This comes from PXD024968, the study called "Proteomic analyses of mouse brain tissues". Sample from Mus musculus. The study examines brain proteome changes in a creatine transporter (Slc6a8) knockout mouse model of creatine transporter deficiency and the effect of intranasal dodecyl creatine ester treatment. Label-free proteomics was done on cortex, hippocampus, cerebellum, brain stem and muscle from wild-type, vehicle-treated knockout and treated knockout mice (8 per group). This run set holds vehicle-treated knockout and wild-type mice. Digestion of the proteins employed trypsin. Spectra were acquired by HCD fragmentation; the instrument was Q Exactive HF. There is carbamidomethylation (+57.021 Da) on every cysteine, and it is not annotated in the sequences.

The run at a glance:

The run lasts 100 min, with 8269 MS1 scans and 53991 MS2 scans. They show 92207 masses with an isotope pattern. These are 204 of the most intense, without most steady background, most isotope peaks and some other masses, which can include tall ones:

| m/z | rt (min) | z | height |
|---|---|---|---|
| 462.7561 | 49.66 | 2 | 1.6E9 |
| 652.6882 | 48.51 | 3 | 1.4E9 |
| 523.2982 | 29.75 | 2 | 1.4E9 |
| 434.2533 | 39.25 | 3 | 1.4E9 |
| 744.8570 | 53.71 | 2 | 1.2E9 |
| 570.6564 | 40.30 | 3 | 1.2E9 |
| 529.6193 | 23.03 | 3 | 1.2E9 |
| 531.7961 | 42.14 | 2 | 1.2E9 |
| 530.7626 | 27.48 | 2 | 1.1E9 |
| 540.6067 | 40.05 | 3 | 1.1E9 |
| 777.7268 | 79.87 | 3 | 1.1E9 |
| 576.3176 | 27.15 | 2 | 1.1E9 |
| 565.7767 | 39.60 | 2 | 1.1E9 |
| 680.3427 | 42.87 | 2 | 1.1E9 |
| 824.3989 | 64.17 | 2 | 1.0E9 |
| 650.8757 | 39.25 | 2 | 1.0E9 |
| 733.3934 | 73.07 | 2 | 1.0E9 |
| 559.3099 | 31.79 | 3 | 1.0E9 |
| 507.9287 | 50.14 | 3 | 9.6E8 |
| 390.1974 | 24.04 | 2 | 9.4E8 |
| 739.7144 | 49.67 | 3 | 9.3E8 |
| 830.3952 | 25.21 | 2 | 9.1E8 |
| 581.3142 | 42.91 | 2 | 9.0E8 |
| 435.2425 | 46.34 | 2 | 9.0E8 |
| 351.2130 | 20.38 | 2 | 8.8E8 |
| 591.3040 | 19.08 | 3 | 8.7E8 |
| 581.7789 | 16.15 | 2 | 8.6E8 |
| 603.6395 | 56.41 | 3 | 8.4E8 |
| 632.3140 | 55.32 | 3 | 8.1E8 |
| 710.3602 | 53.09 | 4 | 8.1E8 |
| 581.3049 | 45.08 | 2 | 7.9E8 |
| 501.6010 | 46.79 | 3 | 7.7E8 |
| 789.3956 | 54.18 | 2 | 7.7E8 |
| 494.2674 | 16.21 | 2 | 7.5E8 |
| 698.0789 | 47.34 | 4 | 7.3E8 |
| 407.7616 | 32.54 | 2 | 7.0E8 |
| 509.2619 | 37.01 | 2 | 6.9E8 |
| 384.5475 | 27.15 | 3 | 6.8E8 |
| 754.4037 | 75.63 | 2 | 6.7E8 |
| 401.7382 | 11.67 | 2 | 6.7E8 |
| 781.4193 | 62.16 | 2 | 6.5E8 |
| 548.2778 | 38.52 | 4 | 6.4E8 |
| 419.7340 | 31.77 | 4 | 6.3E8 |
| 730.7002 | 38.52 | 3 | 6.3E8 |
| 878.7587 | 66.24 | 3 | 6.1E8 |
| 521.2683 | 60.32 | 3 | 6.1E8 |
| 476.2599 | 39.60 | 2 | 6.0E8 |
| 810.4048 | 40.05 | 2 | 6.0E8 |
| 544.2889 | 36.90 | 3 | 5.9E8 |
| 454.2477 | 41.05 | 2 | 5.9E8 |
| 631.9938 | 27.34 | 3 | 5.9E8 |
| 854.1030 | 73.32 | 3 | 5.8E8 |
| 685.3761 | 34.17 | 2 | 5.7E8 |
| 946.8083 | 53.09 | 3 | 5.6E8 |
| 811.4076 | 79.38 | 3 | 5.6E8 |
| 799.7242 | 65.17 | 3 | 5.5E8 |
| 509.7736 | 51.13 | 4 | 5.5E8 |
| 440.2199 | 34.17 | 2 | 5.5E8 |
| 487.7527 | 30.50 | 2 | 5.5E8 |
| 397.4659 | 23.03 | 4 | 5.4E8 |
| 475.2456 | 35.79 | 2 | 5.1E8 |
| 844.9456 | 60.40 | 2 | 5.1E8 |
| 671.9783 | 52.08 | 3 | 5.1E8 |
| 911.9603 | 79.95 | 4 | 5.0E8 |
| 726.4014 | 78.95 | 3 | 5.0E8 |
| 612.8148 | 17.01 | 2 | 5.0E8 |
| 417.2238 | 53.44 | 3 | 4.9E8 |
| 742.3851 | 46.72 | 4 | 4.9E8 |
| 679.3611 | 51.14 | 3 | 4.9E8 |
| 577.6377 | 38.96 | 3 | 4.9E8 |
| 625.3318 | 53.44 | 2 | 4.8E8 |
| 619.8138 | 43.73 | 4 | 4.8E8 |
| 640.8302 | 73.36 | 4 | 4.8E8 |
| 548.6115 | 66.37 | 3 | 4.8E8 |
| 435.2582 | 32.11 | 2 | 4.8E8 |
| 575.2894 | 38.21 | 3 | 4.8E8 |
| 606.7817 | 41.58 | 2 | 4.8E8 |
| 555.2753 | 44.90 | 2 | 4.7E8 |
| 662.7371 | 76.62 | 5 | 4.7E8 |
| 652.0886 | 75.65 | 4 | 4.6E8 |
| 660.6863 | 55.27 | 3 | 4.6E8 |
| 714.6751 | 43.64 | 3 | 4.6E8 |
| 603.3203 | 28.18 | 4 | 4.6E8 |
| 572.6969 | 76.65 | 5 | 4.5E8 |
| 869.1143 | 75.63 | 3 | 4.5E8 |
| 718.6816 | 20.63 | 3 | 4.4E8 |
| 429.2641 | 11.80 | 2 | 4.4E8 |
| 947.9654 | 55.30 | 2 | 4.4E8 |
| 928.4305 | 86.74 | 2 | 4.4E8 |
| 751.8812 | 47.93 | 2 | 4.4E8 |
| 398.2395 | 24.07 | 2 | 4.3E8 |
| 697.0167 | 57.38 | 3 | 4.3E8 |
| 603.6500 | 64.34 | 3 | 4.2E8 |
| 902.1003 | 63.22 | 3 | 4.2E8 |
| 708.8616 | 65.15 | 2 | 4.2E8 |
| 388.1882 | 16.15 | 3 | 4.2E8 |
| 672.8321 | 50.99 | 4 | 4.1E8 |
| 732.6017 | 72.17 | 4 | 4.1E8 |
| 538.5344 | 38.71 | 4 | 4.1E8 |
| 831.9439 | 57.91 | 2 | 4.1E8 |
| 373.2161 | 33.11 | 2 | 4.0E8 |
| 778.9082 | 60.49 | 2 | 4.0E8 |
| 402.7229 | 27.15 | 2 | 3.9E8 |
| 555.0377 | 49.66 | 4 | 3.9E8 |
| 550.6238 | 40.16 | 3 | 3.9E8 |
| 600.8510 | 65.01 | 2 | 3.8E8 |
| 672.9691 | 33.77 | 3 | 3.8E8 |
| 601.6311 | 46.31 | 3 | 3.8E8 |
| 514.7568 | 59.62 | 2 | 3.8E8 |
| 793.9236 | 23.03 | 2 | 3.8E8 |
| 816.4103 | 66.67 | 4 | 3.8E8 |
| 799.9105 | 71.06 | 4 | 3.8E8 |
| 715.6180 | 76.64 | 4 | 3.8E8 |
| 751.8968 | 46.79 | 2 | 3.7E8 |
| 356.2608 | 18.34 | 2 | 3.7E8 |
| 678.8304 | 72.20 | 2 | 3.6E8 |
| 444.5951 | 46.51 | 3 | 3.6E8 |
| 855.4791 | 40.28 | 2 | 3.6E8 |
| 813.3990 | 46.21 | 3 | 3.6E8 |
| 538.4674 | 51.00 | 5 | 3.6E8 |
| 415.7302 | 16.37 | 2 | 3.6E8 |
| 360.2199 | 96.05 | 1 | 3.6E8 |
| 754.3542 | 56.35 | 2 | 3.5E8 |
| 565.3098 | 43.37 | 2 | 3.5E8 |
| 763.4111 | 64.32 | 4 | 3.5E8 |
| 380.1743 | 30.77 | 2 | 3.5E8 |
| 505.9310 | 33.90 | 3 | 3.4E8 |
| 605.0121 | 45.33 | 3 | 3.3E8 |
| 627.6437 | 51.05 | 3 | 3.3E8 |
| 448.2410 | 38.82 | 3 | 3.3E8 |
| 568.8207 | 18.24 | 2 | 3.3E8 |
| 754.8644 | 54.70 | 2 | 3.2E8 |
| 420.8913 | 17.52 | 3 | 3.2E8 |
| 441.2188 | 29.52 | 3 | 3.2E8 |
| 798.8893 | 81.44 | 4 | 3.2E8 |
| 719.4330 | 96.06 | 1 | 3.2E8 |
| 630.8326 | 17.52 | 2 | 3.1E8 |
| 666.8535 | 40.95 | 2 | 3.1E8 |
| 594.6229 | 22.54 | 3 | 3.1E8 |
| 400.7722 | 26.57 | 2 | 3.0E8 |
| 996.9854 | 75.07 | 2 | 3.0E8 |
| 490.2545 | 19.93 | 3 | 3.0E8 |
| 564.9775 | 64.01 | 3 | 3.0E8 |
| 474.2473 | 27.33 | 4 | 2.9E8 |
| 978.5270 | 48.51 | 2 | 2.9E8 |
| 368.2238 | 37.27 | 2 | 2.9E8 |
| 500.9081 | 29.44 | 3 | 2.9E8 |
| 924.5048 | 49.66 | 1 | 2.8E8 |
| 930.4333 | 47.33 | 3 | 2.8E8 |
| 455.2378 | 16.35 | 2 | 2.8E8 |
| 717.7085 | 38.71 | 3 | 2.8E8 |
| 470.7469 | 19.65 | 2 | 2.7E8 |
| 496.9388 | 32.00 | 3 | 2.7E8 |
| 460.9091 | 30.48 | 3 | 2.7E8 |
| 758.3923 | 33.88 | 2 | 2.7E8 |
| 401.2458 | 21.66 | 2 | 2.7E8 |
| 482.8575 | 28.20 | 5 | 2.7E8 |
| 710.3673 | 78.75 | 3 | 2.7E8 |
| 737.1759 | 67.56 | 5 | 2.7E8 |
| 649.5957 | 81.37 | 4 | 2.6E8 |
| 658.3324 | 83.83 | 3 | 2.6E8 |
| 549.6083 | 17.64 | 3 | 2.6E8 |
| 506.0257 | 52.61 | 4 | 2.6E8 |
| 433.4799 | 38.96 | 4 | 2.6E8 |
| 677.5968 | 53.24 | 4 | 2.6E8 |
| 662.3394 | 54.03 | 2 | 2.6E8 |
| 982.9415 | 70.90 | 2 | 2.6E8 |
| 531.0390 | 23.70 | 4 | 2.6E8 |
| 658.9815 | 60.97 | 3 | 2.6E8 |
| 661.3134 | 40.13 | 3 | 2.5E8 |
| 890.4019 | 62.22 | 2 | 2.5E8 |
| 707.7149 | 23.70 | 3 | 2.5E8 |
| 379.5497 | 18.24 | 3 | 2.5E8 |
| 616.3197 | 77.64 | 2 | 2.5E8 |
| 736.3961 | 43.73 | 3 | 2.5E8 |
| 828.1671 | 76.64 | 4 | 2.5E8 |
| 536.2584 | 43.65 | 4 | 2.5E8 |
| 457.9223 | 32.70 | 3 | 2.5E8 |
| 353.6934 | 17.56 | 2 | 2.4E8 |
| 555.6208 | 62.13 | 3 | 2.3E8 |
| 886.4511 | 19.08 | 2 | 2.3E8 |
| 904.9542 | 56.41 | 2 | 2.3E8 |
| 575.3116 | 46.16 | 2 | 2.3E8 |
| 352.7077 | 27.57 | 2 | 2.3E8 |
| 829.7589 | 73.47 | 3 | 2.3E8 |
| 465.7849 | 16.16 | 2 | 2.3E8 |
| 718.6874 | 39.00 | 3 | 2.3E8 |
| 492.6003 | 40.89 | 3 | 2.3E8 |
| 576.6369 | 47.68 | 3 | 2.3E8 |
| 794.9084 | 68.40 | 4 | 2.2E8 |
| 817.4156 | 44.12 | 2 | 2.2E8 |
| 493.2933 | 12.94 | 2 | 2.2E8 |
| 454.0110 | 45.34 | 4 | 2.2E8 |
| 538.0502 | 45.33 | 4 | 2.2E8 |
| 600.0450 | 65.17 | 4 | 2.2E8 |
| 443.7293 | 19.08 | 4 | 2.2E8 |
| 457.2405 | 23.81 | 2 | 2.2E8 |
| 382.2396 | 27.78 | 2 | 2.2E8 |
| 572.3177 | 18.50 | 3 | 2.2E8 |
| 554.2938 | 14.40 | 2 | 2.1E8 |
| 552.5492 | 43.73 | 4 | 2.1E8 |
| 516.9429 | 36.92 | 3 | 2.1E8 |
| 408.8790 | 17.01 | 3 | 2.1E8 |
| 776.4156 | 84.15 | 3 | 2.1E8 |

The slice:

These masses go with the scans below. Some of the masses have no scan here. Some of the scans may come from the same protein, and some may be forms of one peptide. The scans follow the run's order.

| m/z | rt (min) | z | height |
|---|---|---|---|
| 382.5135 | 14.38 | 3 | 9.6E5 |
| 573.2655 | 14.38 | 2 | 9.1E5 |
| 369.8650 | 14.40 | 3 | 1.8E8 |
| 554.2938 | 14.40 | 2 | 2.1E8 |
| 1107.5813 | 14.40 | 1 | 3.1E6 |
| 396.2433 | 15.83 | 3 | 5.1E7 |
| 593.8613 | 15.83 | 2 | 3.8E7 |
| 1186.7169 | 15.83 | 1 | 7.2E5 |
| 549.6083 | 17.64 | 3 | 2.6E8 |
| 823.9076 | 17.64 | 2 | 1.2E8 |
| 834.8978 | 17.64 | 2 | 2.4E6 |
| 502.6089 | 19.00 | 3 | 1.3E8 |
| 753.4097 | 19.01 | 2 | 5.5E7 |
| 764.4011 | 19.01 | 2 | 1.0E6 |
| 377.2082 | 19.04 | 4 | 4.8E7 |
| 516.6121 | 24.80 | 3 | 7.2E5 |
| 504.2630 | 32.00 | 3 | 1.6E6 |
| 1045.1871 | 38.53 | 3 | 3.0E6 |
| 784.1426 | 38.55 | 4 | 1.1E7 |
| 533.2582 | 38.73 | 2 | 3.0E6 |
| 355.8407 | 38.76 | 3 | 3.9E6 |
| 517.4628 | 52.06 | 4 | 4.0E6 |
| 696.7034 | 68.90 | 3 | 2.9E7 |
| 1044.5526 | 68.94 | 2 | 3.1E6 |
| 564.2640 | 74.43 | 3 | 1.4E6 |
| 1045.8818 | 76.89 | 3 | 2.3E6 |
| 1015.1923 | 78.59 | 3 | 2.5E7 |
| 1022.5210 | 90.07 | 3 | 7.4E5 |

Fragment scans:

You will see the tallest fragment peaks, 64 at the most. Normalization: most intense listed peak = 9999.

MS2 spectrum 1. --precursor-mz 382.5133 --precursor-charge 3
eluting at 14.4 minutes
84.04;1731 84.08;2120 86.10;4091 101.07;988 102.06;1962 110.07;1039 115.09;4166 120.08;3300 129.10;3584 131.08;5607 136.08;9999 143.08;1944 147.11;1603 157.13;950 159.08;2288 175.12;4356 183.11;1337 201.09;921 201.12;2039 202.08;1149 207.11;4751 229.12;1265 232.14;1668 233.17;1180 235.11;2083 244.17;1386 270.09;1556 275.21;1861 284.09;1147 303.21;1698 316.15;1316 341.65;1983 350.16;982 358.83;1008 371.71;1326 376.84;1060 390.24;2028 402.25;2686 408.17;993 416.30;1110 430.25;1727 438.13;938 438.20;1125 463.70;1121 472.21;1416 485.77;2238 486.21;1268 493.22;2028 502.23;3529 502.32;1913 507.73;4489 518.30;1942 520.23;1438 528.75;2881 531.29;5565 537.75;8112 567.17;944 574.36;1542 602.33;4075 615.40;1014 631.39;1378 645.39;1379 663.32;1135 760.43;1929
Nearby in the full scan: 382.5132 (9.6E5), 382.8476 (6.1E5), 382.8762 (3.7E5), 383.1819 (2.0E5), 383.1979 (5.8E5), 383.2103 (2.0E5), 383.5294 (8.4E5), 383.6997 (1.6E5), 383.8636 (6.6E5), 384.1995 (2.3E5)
Suggested sequence: AAQEEYIKR plus a calcium ion in place of two protons (+37.947 Da), site not determined [90%]
Ion assignments: y1 +R 175.12, y2 +K 303.21, y3 +I 416.30, y6(2+) +E[Cation:Ca]EY 438.20, y7(2+) +Q 502.23, y8(2+) +A 537.75, y8(3+) 358.83, b2 +AA 143.08, b4 +QE[Cation:Ca] 438.13, b5 +E 567.17, b8(2+) +YIK 486.21, y7-H2O(2+) 493.22, y8-H2O(2+) 528.75, a2 115.09, prec-NH3(3+) 376.84, E-H2O immonium 84.04, K-NH3 immonium 84.08, L/I immonium 86.10, Q immonium 101.07, E immonium 102.06, Y immonium 136.08

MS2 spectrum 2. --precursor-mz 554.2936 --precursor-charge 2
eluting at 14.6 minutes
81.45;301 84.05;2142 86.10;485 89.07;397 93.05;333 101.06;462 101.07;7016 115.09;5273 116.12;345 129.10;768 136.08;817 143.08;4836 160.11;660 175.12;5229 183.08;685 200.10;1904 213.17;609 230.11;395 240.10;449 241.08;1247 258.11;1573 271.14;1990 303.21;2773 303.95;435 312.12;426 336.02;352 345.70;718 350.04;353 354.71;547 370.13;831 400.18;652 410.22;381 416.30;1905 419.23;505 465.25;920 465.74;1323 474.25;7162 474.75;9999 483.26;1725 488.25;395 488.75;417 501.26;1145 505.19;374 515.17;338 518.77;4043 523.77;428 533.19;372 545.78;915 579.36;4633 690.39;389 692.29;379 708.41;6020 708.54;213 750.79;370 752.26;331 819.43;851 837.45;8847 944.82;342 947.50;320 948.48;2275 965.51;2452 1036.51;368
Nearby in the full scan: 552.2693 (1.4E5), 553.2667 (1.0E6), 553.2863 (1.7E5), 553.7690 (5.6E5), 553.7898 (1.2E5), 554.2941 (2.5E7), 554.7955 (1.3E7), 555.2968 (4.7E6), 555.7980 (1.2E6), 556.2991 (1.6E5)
Against scan 1, this peptide measures about 37.95 Da lighter. Shared peaks include scan 1's b2, y1, y2 and y3. Shifted by that mass, divided by the ion's charge: that scan's b4 to 400.18, y6(2+) to 419.23, y7(2+) to 483.26, y8(2+) to 518.77.
Suggested sequence: AAQEEYIKR [99%]
Ion assignments: y1 +R 175.12, y2 +K 303.21, y3 +I 416.30, y4 +Y 579.36, y5 +E 708.41, y5(2+) 354.71, y6 +E 837.45, y6(2+) 419.23, y7 +Q 965.51, y7(2+) 483.26, y8(2+) +A 518.77, b2 +AA 143.08, b3 +Q 271.14, b4 +E 400.18, b6 +EY 692.29, y5-H2O 690.39, y5-H2O(2+) 345.70, y6-H2O 819.43, y6-H2O(2+) 410.22, y7-H2O 947.50, y7-NH3 948.48, y7-H2O(2+) 474.25, y7-NH3(2+) 474.75, a2 115.09, prec-NH3(2+) 545.78, AQ internal 200.10, QE-CO internal 230.11, QE-H2O internal 240.10, QE internal 258.11, E-H2O immonium 84.05, L/I immonium 86.10, Q immonium 101.07, Y immonium 136.08

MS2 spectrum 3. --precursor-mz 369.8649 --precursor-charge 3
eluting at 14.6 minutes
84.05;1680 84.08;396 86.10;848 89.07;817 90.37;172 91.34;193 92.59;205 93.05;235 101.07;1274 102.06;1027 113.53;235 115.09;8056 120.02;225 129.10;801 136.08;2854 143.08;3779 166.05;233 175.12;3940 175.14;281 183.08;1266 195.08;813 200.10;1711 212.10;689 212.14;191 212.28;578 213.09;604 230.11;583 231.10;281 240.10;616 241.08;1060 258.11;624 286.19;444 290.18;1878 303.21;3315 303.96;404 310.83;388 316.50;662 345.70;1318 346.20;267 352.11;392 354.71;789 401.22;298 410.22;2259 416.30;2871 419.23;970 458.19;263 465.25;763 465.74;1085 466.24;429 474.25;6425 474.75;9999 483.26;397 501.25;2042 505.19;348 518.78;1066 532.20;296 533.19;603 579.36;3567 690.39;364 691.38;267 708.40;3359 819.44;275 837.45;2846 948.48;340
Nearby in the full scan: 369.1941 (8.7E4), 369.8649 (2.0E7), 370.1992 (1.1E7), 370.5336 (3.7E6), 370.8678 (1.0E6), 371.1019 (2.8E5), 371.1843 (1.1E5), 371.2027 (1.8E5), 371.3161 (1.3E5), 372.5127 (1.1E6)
Same neutral mass as scan 2, at another charge and at about the same time. Recurring here: that scan's y3, y4, y5, y5(2+), y6, y6(2+), y7(2+) and y8(2+).
Suggested sequence: AAQEEYIKR [99%]
Ion assignments: y1 +R 175.12, y2 +K 303.21, y3 +I 416.30, y4 +Y 579.36, y4(2+) 290.18, y5 +E 708.40, y5(2+) 354.71, y6 +E 837.45, y6(2+) 419.23, y7(2+) +Q 483.26, y8(2+) +A 518.78, b2 +AA 143.08, y2-NH3 286.19, y5-H2O 690.39, y5-NH3 691.38, y5-H2O(2+) 345.70, y5-NH3(2+) 346.20, y6-H2O 819.44, y6-H2O(2+) 410.22, y7-NH3 948.48, y7-H2O(2+) 474.25, y7-NH3(2+) 474.75, a2 115.09, AQ internal 200.10, QE-CO internal 230.11, QE-H2O internal 240.10, QE internal 258.11, AQEE internal 458.19, E-H2O immonium 84.05, K-NH3 immonium 84.08, L/I immonium 86.10, Q immonium 101.07, E immonium 102.06, Y immonium 136.08

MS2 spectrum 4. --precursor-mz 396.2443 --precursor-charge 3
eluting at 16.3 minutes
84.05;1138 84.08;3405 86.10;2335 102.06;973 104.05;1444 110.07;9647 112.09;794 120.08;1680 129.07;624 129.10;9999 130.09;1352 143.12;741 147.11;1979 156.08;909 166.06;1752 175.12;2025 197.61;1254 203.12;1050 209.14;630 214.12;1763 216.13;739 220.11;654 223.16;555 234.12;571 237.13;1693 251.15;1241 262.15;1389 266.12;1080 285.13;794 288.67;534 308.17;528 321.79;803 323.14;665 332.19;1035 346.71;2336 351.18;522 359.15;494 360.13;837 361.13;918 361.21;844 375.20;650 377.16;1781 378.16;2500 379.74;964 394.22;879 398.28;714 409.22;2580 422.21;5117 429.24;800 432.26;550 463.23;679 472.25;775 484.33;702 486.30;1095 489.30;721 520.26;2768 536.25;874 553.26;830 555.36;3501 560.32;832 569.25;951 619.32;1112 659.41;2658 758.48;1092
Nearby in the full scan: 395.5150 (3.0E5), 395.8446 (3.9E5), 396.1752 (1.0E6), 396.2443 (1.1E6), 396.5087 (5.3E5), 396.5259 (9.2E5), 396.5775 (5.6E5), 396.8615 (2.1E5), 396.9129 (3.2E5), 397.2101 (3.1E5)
Suggested sequence: SKGGVVGIKVDK [90%]
Ion assignments: y1 +K 147.11, y3 +VD 361.21, y4 +K 489.30, y6 +GI 659.41, y7 +V 758.48, y7(2+) 379.74, y10(2+) +GGV 486.30, b2 +SK 216.13, b5 +GGV 429.24, y1-H2O 129.10, y1-NH3 130.09, K-NH3 immonium 84.08, L/I immonium 86.10

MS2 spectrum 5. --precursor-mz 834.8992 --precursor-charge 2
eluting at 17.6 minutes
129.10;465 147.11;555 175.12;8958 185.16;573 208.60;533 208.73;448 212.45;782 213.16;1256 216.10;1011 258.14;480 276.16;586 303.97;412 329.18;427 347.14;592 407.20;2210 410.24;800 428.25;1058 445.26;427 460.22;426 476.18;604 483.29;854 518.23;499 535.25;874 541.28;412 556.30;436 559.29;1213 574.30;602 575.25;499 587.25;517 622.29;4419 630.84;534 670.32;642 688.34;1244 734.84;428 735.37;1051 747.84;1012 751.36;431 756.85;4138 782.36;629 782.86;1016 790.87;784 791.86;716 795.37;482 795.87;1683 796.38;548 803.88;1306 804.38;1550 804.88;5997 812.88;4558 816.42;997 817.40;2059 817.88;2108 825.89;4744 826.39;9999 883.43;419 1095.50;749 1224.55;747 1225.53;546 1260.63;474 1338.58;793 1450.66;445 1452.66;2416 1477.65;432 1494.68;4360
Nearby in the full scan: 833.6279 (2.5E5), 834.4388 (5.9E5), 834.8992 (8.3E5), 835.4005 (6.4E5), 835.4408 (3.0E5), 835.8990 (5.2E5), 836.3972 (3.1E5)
Suggested sequence: unidentified

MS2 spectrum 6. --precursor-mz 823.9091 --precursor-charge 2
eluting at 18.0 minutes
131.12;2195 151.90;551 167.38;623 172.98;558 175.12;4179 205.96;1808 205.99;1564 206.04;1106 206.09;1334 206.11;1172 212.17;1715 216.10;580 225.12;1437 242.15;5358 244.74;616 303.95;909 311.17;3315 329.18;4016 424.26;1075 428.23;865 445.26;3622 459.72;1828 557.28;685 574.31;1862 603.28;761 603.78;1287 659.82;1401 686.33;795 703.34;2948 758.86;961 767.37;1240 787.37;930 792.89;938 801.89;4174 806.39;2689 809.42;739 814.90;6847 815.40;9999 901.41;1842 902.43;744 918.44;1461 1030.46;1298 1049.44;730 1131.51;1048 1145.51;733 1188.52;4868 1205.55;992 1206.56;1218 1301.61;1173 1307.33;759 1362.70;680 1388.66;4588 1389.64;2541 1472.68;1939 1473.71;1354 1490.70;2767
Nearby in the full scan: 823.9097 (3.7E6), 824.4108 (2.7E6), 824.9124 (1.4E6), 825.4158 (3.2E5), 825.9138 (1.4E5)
Suggested sequence: LQSIGTENTEENRR [99%]
Ion assignments: y1 +R 175.12, y3 +NR 445.26, y4 +E 574.31, y7 +NTE 918.44, y7(2+) 459.72, y10 +GTE 1205.55, y10(2+) 603.28, y11(2+) +I 659.82, y13(2+) +QS 767.37, b2 +LQ 242.15, b3 +S 329.18, y3-NH3 428.23, y4-NH3 557.28, y5-NH3 686.33, y6-NH3 787.37, y7-NH3 901.41, y8-NH3 1030.46, y9-NH3 1131.51, y10-NH3 1188.52, y11-NH3 1301.61, b2-NH3 225.12, b3-H2O 311.17, b4-H2O 424.26, prec-H2O(2+) 814.90, prec-NH3(2+) 815.40, QS internal 216.10, y10 iso1 1206.56

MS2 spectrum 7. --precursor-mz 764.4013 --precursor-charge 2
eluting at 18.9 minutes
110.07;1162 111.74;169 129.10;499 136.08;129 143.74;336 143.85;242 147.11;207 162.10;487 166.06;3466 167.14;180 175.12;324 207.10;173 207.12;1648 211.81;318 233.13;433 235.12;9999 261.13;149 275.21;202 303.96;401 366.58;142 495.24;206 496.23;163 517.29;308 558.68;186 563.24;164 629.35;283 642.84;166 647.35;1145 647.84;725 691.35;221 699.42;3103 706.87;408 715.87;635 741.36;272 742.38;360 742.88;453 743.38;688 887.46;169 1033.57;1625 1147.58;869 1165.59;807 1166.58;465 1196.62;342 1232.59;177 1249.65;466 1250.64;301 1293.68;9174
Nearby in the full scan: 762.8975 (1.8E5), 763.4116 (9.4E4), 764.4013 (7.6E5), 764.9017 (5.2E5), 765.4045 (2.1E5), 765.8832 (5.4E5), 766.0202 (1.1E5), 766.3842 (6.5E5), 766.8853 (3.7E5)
Suggested sequence: PHPYPALTPEQKK and a sodium ion in place of a proton (+21.982 Da), position not fixed by the fragments [90%]
Ion assignments: y1 +K 147.11, y2 +K 275.21, y9 1033.57, y9(2+) 517.29, y10 +Y 1196.62, y11 +P 1293.68, y11(2+) 647.35, y12(2+) +H 715.87, b2 +PH 235.12, b4 +PY 495.24, b12(2+) 691.35, y1-H2O 129.10, y12-H2O(2+) 706.87, a2 207.12, PY-CO internal 233.13, PY internal 261.13, H immonium 110.07, Y immonium 136.08

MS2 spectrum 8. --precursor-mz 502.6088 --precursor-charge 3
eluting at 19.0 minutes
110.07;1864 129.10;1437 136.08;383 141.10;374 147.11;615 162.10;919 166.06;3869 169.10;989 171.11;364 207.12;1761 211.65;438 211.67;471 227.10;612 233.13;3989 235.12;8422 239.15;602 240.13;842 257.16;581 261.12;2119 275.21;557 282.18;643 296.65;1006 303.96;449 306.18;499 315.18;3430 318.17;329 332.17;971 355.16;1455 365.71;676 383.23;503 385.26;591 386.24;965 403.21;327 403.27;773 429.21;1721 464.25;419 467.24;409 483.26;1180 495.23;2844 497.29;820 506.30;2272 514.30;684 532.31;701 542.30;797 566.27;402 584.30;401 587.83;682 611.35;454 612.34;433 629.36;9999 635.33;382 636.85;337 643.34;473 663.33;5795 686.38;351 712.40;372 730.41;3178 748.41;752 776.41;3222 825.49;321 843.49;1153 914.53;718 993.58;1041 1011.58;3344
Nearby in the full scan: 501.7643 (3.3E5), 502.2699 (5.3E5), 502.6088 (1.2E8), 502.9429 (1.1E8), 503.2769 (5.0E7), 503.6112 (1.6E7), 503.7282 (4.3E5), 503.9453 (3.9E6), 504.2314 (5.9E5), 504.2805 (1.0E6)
Compared with scan 7, the neutral mass is about 21.98 Da lighter. Recurring here: scan 7's b2, b4, y1 and y2. Moved by the same mass, divided by the ion's charge: scan 7's y9 to 1011.58, y9(2+) to 506.30.
Suggested sequence: PHPYPALTPEQKK [99%]
Ion assignments: y1 +K 147.11, y2 +K 275.21, y3 +Q 403.27, y4 +E 532.31, y5 +P 629.36, y5(2+) 315.18, y6 +T 730.41, y6(2+) 365.71, y7 +L 843.49, y8 +A 914.53, y9 +P 1011.58, y9(2+) 506.30, y10(2+) +Y 587.83, b2 +PH 235.12, b4 +PY 495.23, b5(2+) +P 296.65, b6 +A 663.33, b7 +L 776.41, y1-H2O 129.10, y3-H2O 385.26, y3-NH3 386.24, y4-H2O 514.30, y5-H2O 611.35, y5-H2O(2+) 306.18, y6-H2O 712.40, y7-H2O 825.49, y9-H2O 993.58, y9-H2O(2+) 497.29, a2 207.12, a6 635.33, a7 748.41, PA-CO internal 141.10, PA internal 169.10, PE internal 227.10, PY-CO internal 233.13, QK internal 257.16, PY internal 261.12, PAL internal 282.18, PEQ internal 355.16, PALT internal 383.23, PYPA internal 429.21, PEQK internal 483.26, PYPAL internal 542.30, PYPALT internal 643.34, H immonium 110.07, Y immonium 136.08

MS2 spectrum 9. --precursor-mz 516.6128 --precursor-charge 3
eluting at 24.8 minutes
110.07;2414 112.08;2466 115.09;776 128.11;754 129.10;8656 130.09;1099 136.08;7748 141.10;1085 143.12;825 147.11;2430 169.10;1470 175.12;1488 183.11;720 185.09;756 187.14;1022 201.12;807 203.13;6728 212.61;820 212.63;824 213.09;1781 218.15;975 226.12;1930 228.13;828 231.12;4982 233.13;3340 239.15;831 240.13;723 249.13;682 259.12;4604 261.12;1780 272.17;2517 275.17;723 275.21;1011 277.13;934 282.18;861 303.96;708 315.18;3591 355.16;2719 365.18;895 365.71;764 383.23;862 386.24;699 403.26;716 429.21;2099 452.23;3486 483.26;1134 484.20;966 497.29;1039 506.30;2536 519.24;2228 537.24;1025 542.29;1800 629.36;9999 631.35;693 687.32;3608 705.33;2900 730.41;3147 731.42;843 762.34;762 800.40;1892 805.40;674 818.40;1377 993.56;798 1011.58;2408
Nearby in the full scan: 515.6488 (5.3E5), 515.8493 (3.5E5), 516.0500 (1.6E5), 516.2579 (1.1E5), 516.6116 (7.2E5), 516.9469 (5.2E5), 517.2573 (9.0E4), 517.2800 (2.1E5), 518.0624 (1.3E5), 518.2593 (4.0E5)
Relative to scan 8, this peptide measures about 42.01 Da heavier. The peaks in common include that scan's y2, y3, y5, y5(2+), y6, y6(2+), y9 and y9(2+). Shifted by that mass: that scan's b2 to 277.13, b4 to 537.24, b6 to 705.33.
Suggested sequence: [Acetyl]-PHPYPALTPEQKK [99%]
Ion assignments: y1 +K 147.11, y2 +K 275.21, y3 +Q 403.26, y5 +PE 629.36, y5(2+) 315.18, y6 +T 730.41, y6(2+) 365.71, y9 +PAL 1011.58, y9(2+) 506.30, b2 +[Acetyl]-PH 277.13, b4 +PY 537.24, b6 +PA 705.33, y1-H2O 129.10, y1-NH3 130.09, y3-NH3 386.24, y9-H2O(2+) 497.29, b2-H2O 259.12, b4-H2O 519.24, b6-H2O 687.32, b7-H2O 800.40, a1 112.08, a2 249.13, PA-CO internal 141.10, PA internal 169.10, PY-CO internal 233.13, PY internal 261.12, PAL internal 282.18, PEQ internal 355.16, PALT internal 383.23, PYPA internal 429.21, PEQK internal 483.26, PYPAL internal 542.29, H immonium 110.07, Y immonium 136.08

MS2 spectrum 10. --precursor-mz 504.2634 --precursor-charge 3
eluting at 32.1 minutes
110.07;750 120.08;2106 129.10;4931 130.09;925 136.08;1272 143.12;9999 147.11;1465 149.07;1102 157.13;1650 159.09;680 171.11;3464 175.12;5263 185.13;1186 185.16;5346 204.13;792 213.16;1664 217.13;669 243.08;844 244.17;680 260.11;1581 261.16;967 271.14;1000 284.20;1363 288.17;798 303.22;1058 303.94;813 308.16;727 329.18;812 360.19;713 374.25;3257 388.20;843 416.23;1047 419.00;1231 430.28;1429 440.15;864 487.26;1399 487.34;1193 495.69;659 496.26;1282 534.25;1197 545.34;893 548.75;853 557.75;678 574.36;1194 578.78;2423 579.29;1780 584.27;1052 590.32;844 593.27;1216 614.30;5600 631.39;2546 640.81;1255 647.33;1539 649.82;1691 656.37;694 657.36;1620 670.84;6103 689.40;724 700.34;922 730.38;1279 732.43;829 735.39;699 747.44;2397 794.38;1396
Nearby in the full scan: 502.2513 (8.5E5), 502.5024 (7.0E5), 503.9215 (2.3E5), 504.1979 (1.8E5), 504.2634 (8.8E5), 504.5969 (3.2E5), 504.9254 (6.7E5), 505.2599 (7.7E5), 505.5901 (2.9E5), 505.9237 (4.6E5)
Suggested sequence: GILAADESTGSIAKR with a sodium ion in place of a proton (+21.982 Da); the site is not settled [90%]
Ion assignments: y1 +R 175.12, y2 +K 303.22, y3 +A 374.25, y4 +I 487.34, y4(2+) 244.17, y5 +S 574.36, y6 +G 631.39, y7 +T 732.43, y11(2+) 578.78, y12(2+) +A 614.30, y13(2+) +L 670.84, b2 +GI 171.11, b3 +L 284.20, y10-H2O(2+) 534.25, a2 143.12, LA-CO internal 157.13, LA internal 185.13, GSIA internal 329.18

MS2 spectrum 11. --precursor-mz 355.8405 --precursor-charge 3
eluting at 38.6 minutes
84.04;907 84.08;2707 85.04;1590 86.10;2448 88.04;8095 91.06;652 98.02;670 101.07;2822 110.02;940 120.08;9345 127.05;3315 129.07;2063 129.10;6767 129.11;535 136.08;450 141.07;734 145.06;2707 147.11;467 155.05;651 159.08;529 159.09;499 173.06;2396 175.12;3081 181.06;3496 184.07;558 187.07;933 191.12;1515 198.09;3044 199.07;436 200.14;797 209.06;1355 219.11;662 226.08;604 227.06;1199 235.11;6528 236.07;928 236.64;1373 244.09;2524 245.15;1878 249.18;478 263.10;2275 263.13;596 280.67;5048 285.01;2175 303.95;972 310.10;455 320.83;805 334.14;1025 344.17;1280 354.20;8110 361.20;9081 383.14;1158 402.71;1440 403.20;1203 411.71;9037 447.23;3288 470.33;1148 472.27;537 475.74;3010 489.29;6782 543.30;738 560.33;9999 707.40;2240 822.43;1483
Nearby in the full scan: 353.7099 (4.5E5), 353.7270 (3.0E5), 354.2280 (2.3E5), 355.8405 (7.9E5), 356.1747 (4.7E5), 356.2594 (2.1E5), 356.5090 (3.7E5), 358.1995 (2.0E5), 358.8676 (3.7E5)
Suggested sequence: DGADFAKWR [99%]
Ion assignments: y1 +R 175.12, y2 +W 361.20, y3 +K 489.29, y3(2+) 245.15, y4 +A 560.33, y4(2+) 280.67, y5 +F 707.40, y5(2+) 354.20, y6 +D 822.43, y6(2+) 411.71, y7(2+) +A 447.23, y8(2+) +G 475.74, b2 +DG 173.06, b3 +A 244.09, y3-NH3 472.27, y3-NH3(2+) 236.64, y4-NH3 543.30, y6-H2O(2+) 402.71, y6-NH3(2+) 403.20, b2-H2O 155.05, b3-H2O 226.08, a1 88.04, a2 145.06, GA-CO internal 101.07, GA internal 129.07, AD-CO internal 159.08, AD internal 187.07, FA-CO internal 191.12, AK internal 200.14, FA internal 219.11, DF-CO internal 235.11, DF internal 263.10, ADF internal 334.14, K-NH3 immonium 84.08, F immonium 120.08, R immonium 129.11, W immonium 159.09

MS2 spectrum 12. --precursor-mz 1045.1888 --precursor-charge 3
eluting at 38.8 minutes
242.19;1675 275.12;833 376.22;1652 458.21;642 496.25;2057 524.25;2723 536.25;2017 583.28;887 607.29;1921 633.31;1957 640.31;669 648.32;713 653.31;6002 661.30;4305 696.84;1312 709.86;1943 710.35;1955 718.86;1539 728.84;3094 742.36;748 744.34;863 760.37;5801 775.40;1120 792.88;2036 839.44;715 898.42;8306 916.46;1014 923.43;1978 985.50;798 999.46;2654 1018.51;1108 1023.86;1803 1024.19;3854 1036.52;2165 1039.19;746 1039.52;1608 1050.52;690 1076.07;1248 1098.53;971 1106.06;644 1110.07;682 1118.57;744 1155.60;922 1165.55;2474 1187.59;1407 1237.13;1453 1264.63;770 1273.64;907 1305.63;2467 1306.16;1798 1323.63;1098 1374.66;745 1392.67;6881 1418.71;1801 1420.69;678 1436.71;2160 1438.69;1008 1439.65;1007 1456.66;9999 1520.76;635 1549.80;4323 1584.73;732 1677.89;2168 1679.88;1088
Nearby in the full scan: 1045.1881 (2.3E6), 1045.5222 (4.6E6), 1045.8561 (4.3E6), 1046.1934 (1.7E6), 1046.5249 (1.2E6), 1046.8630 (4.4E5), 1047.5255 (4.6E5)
Suggested sequence: ALSDHHVYLEGTLLKPNM[Oxidation]VTPGHACTQK [99%]
Ion assignments: y3 +TQK 376.22, y4 +C 536.25, y5 +A 607.29, y6 +H 744.34, y8 +PG 898.42, y9 +T 999.46, y10 +V 1098.53, y13 +PNM[Oxidation] 1456.66, y13(2+) 728.84, y14 +K 1584.73, y14(2+) 792.88, y20(2+) 1106.06, y21(2+) +Y 1187.59, y22(2+) +V 1237.13, b5 524.25, b6 +H 661.30, b7 +V 760.37, b8 +Y 923.43, b9 +L 1036.52, b10 +E 1165.55, b10(2+) 583.28, b12 +GT 1323.63, b13 +L 1436.71, b13(2+) 718.86, b14 +L 1549.80, b14(2+) 775.40, b15 +K 1677.89, b15(2+) 839.44, b18(2+) +PNM[Oxidation] 1018.51, b20(2+) +VT 1118.57, y13-CH4SO 1392.67, y13-NH3 1439.65, y14-CH4SO 1520.76, y21-CH4SO(2+) 1155.60, b7-H2O 742.36, b12-H2O 1305.63, b12-H2O(2+) 653.31, b13-H2O 1418.71, b13-H2O(2+) 709.86, b20-NH3(2+) 1110.07, a5 496.25, a6 633.31, prec-CH4SO(3+) 1023.86, prec-H2O(3+) 1039.19, prec-NH3(3+) 1039.52, LK internal 242.19, HH internal 275.12, b13-H2O(2+) iso1 710.35, prec-CH4SO(3+) iso1 1024.19

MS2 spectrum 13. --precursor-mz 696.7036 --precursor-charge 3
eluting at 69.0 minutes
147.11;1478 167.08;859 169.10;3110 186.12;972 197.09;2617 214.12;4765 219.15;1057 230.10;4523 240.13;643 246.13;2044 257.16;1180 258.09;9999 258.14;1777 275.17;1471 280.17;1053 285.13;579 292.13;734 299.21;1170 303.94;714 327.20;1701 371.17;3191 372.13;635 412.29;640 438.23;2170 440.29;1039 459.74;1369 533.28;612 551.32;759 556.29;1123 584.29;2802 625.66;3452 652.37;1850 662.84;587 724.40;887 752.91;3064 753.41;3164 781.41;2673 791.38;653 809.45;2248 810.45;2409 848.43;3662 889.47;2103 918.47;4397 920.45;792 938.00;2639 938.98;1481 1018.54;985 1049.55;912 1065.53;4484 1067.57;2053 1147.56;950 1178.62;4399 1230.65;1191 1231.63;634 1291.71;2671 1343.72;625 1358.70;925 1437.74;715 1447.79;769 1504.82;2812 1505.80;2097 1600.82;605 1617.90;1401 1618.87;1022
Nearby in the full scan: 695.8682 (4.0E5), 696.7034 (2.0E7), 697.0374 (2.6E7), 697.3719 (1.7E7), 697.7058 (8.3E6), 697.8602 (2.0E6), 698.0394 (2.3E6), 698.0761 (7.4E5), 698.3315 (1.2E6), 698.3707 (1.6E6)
Suggested sequence: VNPCIGGVILFHETLYQK [99%]
Ion assignments: y1 +K 147.11, y2 +Q 275.17, y3 +Y 438.23, y4 +L 551.32, y5 +T 652.37, y6 +E 781.41, y7 +H 918.47, y7(2+) 459.74, y8 +F 1065.53, y8(2+) 533.28, y9 +L 1178.62, y10 +I 1291.71, y12 +GV 1447.79, y12(2+) 724.40, y13 +G 1504.82, y13(2+) 752.91, y14 +I 1617.90, y14(2+) 809.45, y15(2+) +C 889.47, y16(2+) +P 938.00, y16(3+) 625.66, b2 +VN 214.12, b5 +PCI 584.29, y2-H2O 257.16, b2-NH3 197.09, a2 186.12, a5 556.29, PC-CO internal 230.10, PC internal 258.09, FH internal 285.13, YQ internal 292.13, IGGV internal 327.20, PCI internal 371.17, NPC internal 372.13, y13(2+) iso1 753.41

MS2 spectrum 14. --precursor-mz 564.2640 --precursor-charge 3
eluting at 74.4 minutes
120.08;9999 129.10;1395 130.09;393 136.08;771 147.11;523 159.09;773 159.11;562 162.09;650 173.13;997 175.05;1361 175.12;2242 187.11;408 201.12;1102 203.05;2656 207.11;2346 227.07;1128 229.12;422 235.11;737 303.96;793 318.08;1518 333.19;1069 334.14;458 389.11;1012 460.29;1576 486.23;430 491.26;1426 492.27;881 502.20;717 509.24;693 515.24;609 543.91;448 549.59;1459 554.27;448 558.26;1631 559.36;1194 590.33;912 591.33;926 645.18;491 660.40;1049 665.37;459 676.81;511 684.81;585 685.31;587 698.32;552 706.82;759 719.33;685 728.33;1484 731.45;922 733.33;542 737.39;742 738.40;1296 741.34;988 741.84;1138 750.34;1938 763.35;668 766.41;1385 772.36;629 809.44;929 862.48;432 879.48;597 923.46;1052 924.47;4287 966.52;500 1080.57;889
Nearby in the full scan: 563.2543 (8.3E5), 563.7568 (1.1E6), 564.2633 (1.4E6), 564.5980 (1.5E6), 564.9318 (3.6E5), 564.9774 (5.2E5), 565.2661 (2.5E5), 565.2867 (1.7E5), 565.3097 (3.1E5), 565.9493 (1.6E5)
Suggested sequence: FSNEEIAMATVTALR, carrying a calcium ion in place of two protons (+37.947 Da) at an undetermined site [90%]
Ion assignments: y1 +R 175.12, y4 +TAL 460.29, y5 +V 559.36, y6 +T 660.40, y7 +A 731.45, y8 +M 862.48, y13(3+) 486.23, y14(2+) +S 772.36, y14(3+) 515.24, b2 +FS 235.11, b5 +NE[Cation:Ca]E 645.18, y14-H2O(2+) 763.35, a2 207.11, prec-H2O(3+) 558.26, F immonium 120.08

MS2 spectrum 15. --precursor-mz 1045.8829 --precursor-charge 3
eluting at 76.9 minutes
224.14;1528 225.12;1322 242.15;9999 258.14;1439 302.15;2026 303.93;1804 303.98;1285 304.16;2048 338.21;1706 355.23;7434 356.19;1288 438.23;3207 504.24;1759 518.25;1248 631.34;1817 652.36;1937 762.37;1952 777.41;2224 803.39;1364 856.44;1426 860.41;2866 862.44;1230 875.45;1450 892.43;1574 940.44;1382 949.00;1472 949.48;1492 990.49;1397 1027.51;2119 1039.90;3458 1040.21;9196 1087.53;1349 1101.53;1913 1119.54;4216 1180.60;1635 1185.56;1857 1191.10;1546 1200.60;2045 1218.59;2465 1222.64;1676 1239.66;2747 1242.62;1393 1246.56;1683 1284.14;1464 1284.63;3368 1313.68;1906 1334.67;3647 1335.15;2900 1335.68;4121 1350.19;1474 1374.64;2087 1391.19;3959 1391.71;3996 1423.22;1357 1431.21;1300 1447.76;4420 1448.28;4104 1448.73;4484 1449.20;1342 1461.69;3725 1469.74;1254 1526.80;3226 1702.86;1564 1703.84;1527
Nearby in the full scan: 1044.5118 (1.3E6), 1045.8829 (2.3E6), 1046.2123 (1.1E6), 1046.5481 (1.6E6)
Suggested sequence: QLLLTADDRVNPCIGGVILFHETLYQK, carrying a sodium ion in place of a proton (+21.982 Da) at an undetermined site [90%]
Ion assignments: y3 +YQK 438.23, y5 +TL 652.36, y6 +E[Cation:Na] 803.39, y7 +H 940.44, y8 +F 1087.53, y9 +L 1200.60, y10 +I 1313.68, y13 +GGV 1526.80, y16(2+) +PCI 949.00, y20(2+) 1191.10, y22(2+) +AD 1284.14, y23(2+) +T 1334.67, y24(2+) +L 1391.19, y25(2+) +L 1447.76, b2 +QL 242.15, b3 +L 355.23, b11 1239.66, b16(2+) 862.44, b22(2+) 1242.62, b25(2+) +TLY 1431.21, y2-NH3 258.14, b2-H2O 224.14, b2-NH3 225.12, b3-NH3 338.21, b11-NH3 1222.64, b23-NH3(2+) 1284.63, prec-NH3(3+) 1040.21

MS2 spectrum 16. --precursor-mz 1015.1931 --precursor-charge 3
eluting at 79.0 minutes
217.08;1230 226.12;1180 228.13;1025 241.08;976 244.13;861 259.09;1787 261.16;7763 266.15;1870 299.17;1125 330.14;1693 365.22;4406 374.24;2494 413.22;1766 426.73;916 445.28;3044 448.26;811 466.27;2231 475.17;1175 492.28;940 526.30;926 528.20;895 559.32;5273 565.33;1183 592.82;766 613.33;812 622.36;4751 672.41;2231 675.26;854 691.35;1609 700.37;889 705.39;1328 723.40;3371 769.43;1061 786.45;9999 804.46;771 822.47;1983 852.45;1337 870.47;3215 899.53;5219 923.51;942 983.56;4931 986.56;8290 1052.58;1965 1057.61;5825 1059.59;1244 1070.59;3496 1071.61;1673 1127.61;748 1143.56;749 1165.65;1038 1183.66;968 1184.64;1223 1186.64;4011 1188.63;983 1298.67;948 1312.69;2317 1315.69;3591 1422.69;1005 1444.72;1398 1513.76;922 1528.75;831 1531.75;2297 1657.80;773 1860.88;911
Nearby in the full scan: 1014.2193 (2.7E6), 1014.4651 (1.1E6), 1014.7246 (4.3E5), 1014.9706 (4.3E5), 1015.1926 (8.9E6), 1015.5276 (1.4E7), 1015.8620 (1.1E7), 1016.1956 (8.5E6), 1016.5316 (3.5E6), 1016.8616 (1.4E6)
Suggested sequence: TVPPAVTGVTFLSGGQSEEEASINLNAINK [99%]
Ion assignments: y2 +NK 261.16, y3 +I 374.24, y4 +A 445.28, y5 +N 559.32, y6 +L 672.41, y7 +N 786.45, y8 +I 899.53, y9 +S 986.56, y10 +A 1057.61, y11 +E 1186.64, y12 +E 1315.69, y13 +E 1444.72, y14 +S 1531.75, y18 1860.88, b5 466.27, b6 +V 565.33, b8 +TG 723.40, b9 +V 822.47, b10 +T 923.51, b11 +F 1070.59, b12 +L 1183.66, y2-NH3 244.13, y7-NH3 769.43, y12-NH3 1298.67, y14-H2O 1513.76, b5-H2O 448.26, b8-H2O 705.39, b9-H2O 804.46, b11-H2O 1052.58, b12-H2O 1165.65, SE internal 217.08, IN internal 228.13, EE-H2O internal 241.08, EE internal 259.09, PPA internal 266.15, LNA internal 299.17, SGGQ internal 330.14, VPPA internal 365.22, NLNA internal 413.22, SEEE internal 475.17

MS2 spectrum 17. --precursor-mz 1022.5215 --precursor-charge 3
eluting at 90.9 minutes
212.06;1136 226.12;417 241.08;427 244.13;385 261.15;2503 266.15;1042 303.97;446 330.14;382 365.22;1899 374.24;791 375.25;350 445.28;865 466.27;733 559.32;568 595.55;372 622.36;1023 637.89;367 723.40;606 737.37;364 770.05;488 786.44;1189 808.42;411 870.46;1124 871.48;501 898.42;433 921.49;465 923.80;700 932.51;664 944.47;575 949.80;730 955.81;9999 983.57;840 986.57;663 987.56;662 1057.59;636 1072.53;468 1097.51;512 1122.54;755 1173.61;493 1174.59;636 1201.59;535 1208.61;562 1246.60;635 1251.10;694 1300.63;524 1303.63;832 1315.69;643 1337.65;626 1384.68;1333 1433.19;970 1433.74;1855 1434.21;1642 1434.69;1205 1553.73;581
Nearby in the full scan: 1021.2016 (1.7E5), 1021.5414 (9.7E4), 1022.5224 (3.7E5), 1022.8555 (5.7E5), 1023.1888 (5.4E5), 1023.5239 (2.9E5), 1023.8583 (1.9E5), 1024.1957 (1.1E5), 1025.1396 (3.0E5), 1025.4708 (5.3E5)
Against scan 16, the neutral mass is about 21.99 Da heavier. The peaks in common include scan 16's b8, y2, y3, y4, y5, y7, y9 and y10. Shifted by that mass: scan 16's y11 to 1208.61, y12 to 1337.65, y14 to 1553.73.
Suggested sequence: TVPPAVTGVTFLSGGQSEEEASINLNAINK and a sodium ion in place of a proton (+21.982 Da), position not fixed by the fragments [90%]
Ion assignments: y2 +NK 261.15, y3 +I 374.24, y4 +A 445.28, y5 +N 559.32, y7 +NL 786.44, y9 +SI 986.57, y10 +A 1057.59, y11 +E[Cation:Na] 1208.61, y12 +E 1337.65, y14 +SE 1553.73, y17(2+) +GGQ 898.42, y21(2+) 1122.54, y24(2+) +TGV 1251.10, y25(2+) +V 1300.63, y27(2+) +PA 1384.68, y28(2+) +P 1433.19, y28(3+) 955.81, b5 466.27, b8 +VTG 723.40, y2-NH3 244.13, PPA internal 266.15, SGGQ internal 330.14, VPPA internal 365.22

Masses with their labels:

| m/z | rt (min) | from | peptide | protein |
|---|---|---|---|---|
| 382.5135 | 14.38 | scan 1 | AAQEEYIKR with a calcium ion in place of two protons (+37.947 Da) (unlocalised) | Aldoa |
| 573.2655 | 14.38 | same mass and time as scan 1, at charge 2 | AAQEEYIKR with a calcium ion in place of two protons (+37.947 Da) (unlocalised) | Aldoa |
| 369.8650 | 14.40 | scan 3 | AAQEEYIKR | Aldoa |
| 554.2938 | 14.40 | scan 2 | AAQEEYIKR | Aldoa |
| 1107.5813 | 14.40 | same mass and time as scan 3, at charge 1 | AAQEEYIKR | Aldoa |
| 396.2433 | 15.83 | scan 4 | SKGGVVGIKVDK | Aldoa |
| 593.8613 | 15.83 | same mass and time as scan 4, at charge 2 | SKGGVVGIKVDK | Aldoa |
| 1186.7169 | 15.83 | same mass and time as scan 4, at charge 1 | SKGGVVGIKVDK | Aldoa |
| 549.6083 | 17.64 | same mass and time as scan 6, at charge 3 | LQSIGTENTEENRR | Aldoa |
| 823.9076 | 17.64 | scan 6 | LQSIGTENTEENRR | Aldoa |
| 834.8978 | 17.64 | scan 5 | unassigned | - |
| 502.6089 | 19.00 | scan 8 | PHPYPALTPEQKK | Aldoa |
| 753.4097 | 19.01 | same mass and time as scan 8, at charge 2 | PHPYPALTPEQKK | Aldoa |
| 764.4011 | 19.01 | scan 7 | PHPYPALTPEQKK + a sodium ion in place of a proton (+21.982 Da) (site open) | Aldoa |
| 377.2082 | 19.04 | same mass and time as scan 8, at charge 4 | PHPYPALTPEQKK | Aldoa |
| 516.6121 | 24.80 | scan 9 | [Acetyl]-PHPYPALTPEQKK | Aldoa |
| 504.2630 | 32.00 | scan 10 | GILAADESTGSIAKR plus a sodium ion in place of a proton (+21.982 Da), site not determined | Aldoa |
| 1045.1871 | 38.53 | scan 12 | ALSDHHVYLEGTLLKPNM[Oxidation]VTPGHACTQK | Aldoa |
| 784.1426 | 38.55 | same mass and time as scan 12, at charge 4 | ALSDHHVYLEGTLLKPNM[Oxidation]VTPGHACTQK | Aldoa |
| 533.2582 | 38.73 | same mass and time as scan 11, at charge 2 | DGADFAKWR | Aldoa (or a close relative) |
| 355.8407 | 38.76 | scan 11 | DGADFAKWR | Aldoa (or a close relative) |
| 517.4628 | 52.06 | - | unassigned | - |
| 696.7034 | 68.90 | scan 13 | VNPCIGGVILFHETLYQK | Aldoa |
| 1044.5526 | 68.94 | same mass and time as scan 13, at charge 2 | VNPCIGGVILFHETLYQK | Aldoa |
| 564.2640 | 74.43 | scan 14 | FSNEEIAMATVTALR with a calcium ion in place of two protons (+37.947 Da) (unlocalised) | Aldoa |
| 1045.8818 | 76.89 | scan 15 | QLLLTADDRVNPCIGGVILFHETLYQK with a sodium ion in place of a proton (+21.982 Da); the site is not settled | Aldoa |
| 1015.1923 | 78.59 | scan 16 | TVPPAVTGVTFLSGGQSEEEASINLNAINK | Aldoa |
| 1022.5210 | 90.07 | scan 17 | TVPPAVTGVTFLSGGQSEEEASINLNAINK with a sodium ion in place of a proton (+21.982 Da); the site is not settled | Aldoa |

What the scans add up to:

- Scans 1, 2, 3, 4, 6, 7, 8, 9, 10, 11, 12, 13, 14, 15, 16 and 17: 11 peptides of Fructose-bisphosphate aldolase A (Aldoa, P05064). These scans cover residues 2-14, 29-57, 61-87, 100-111, 141-149, 216-258, 260-289 and 323-331 of its 364 residues. 1 of the peptides could also come from a close relative.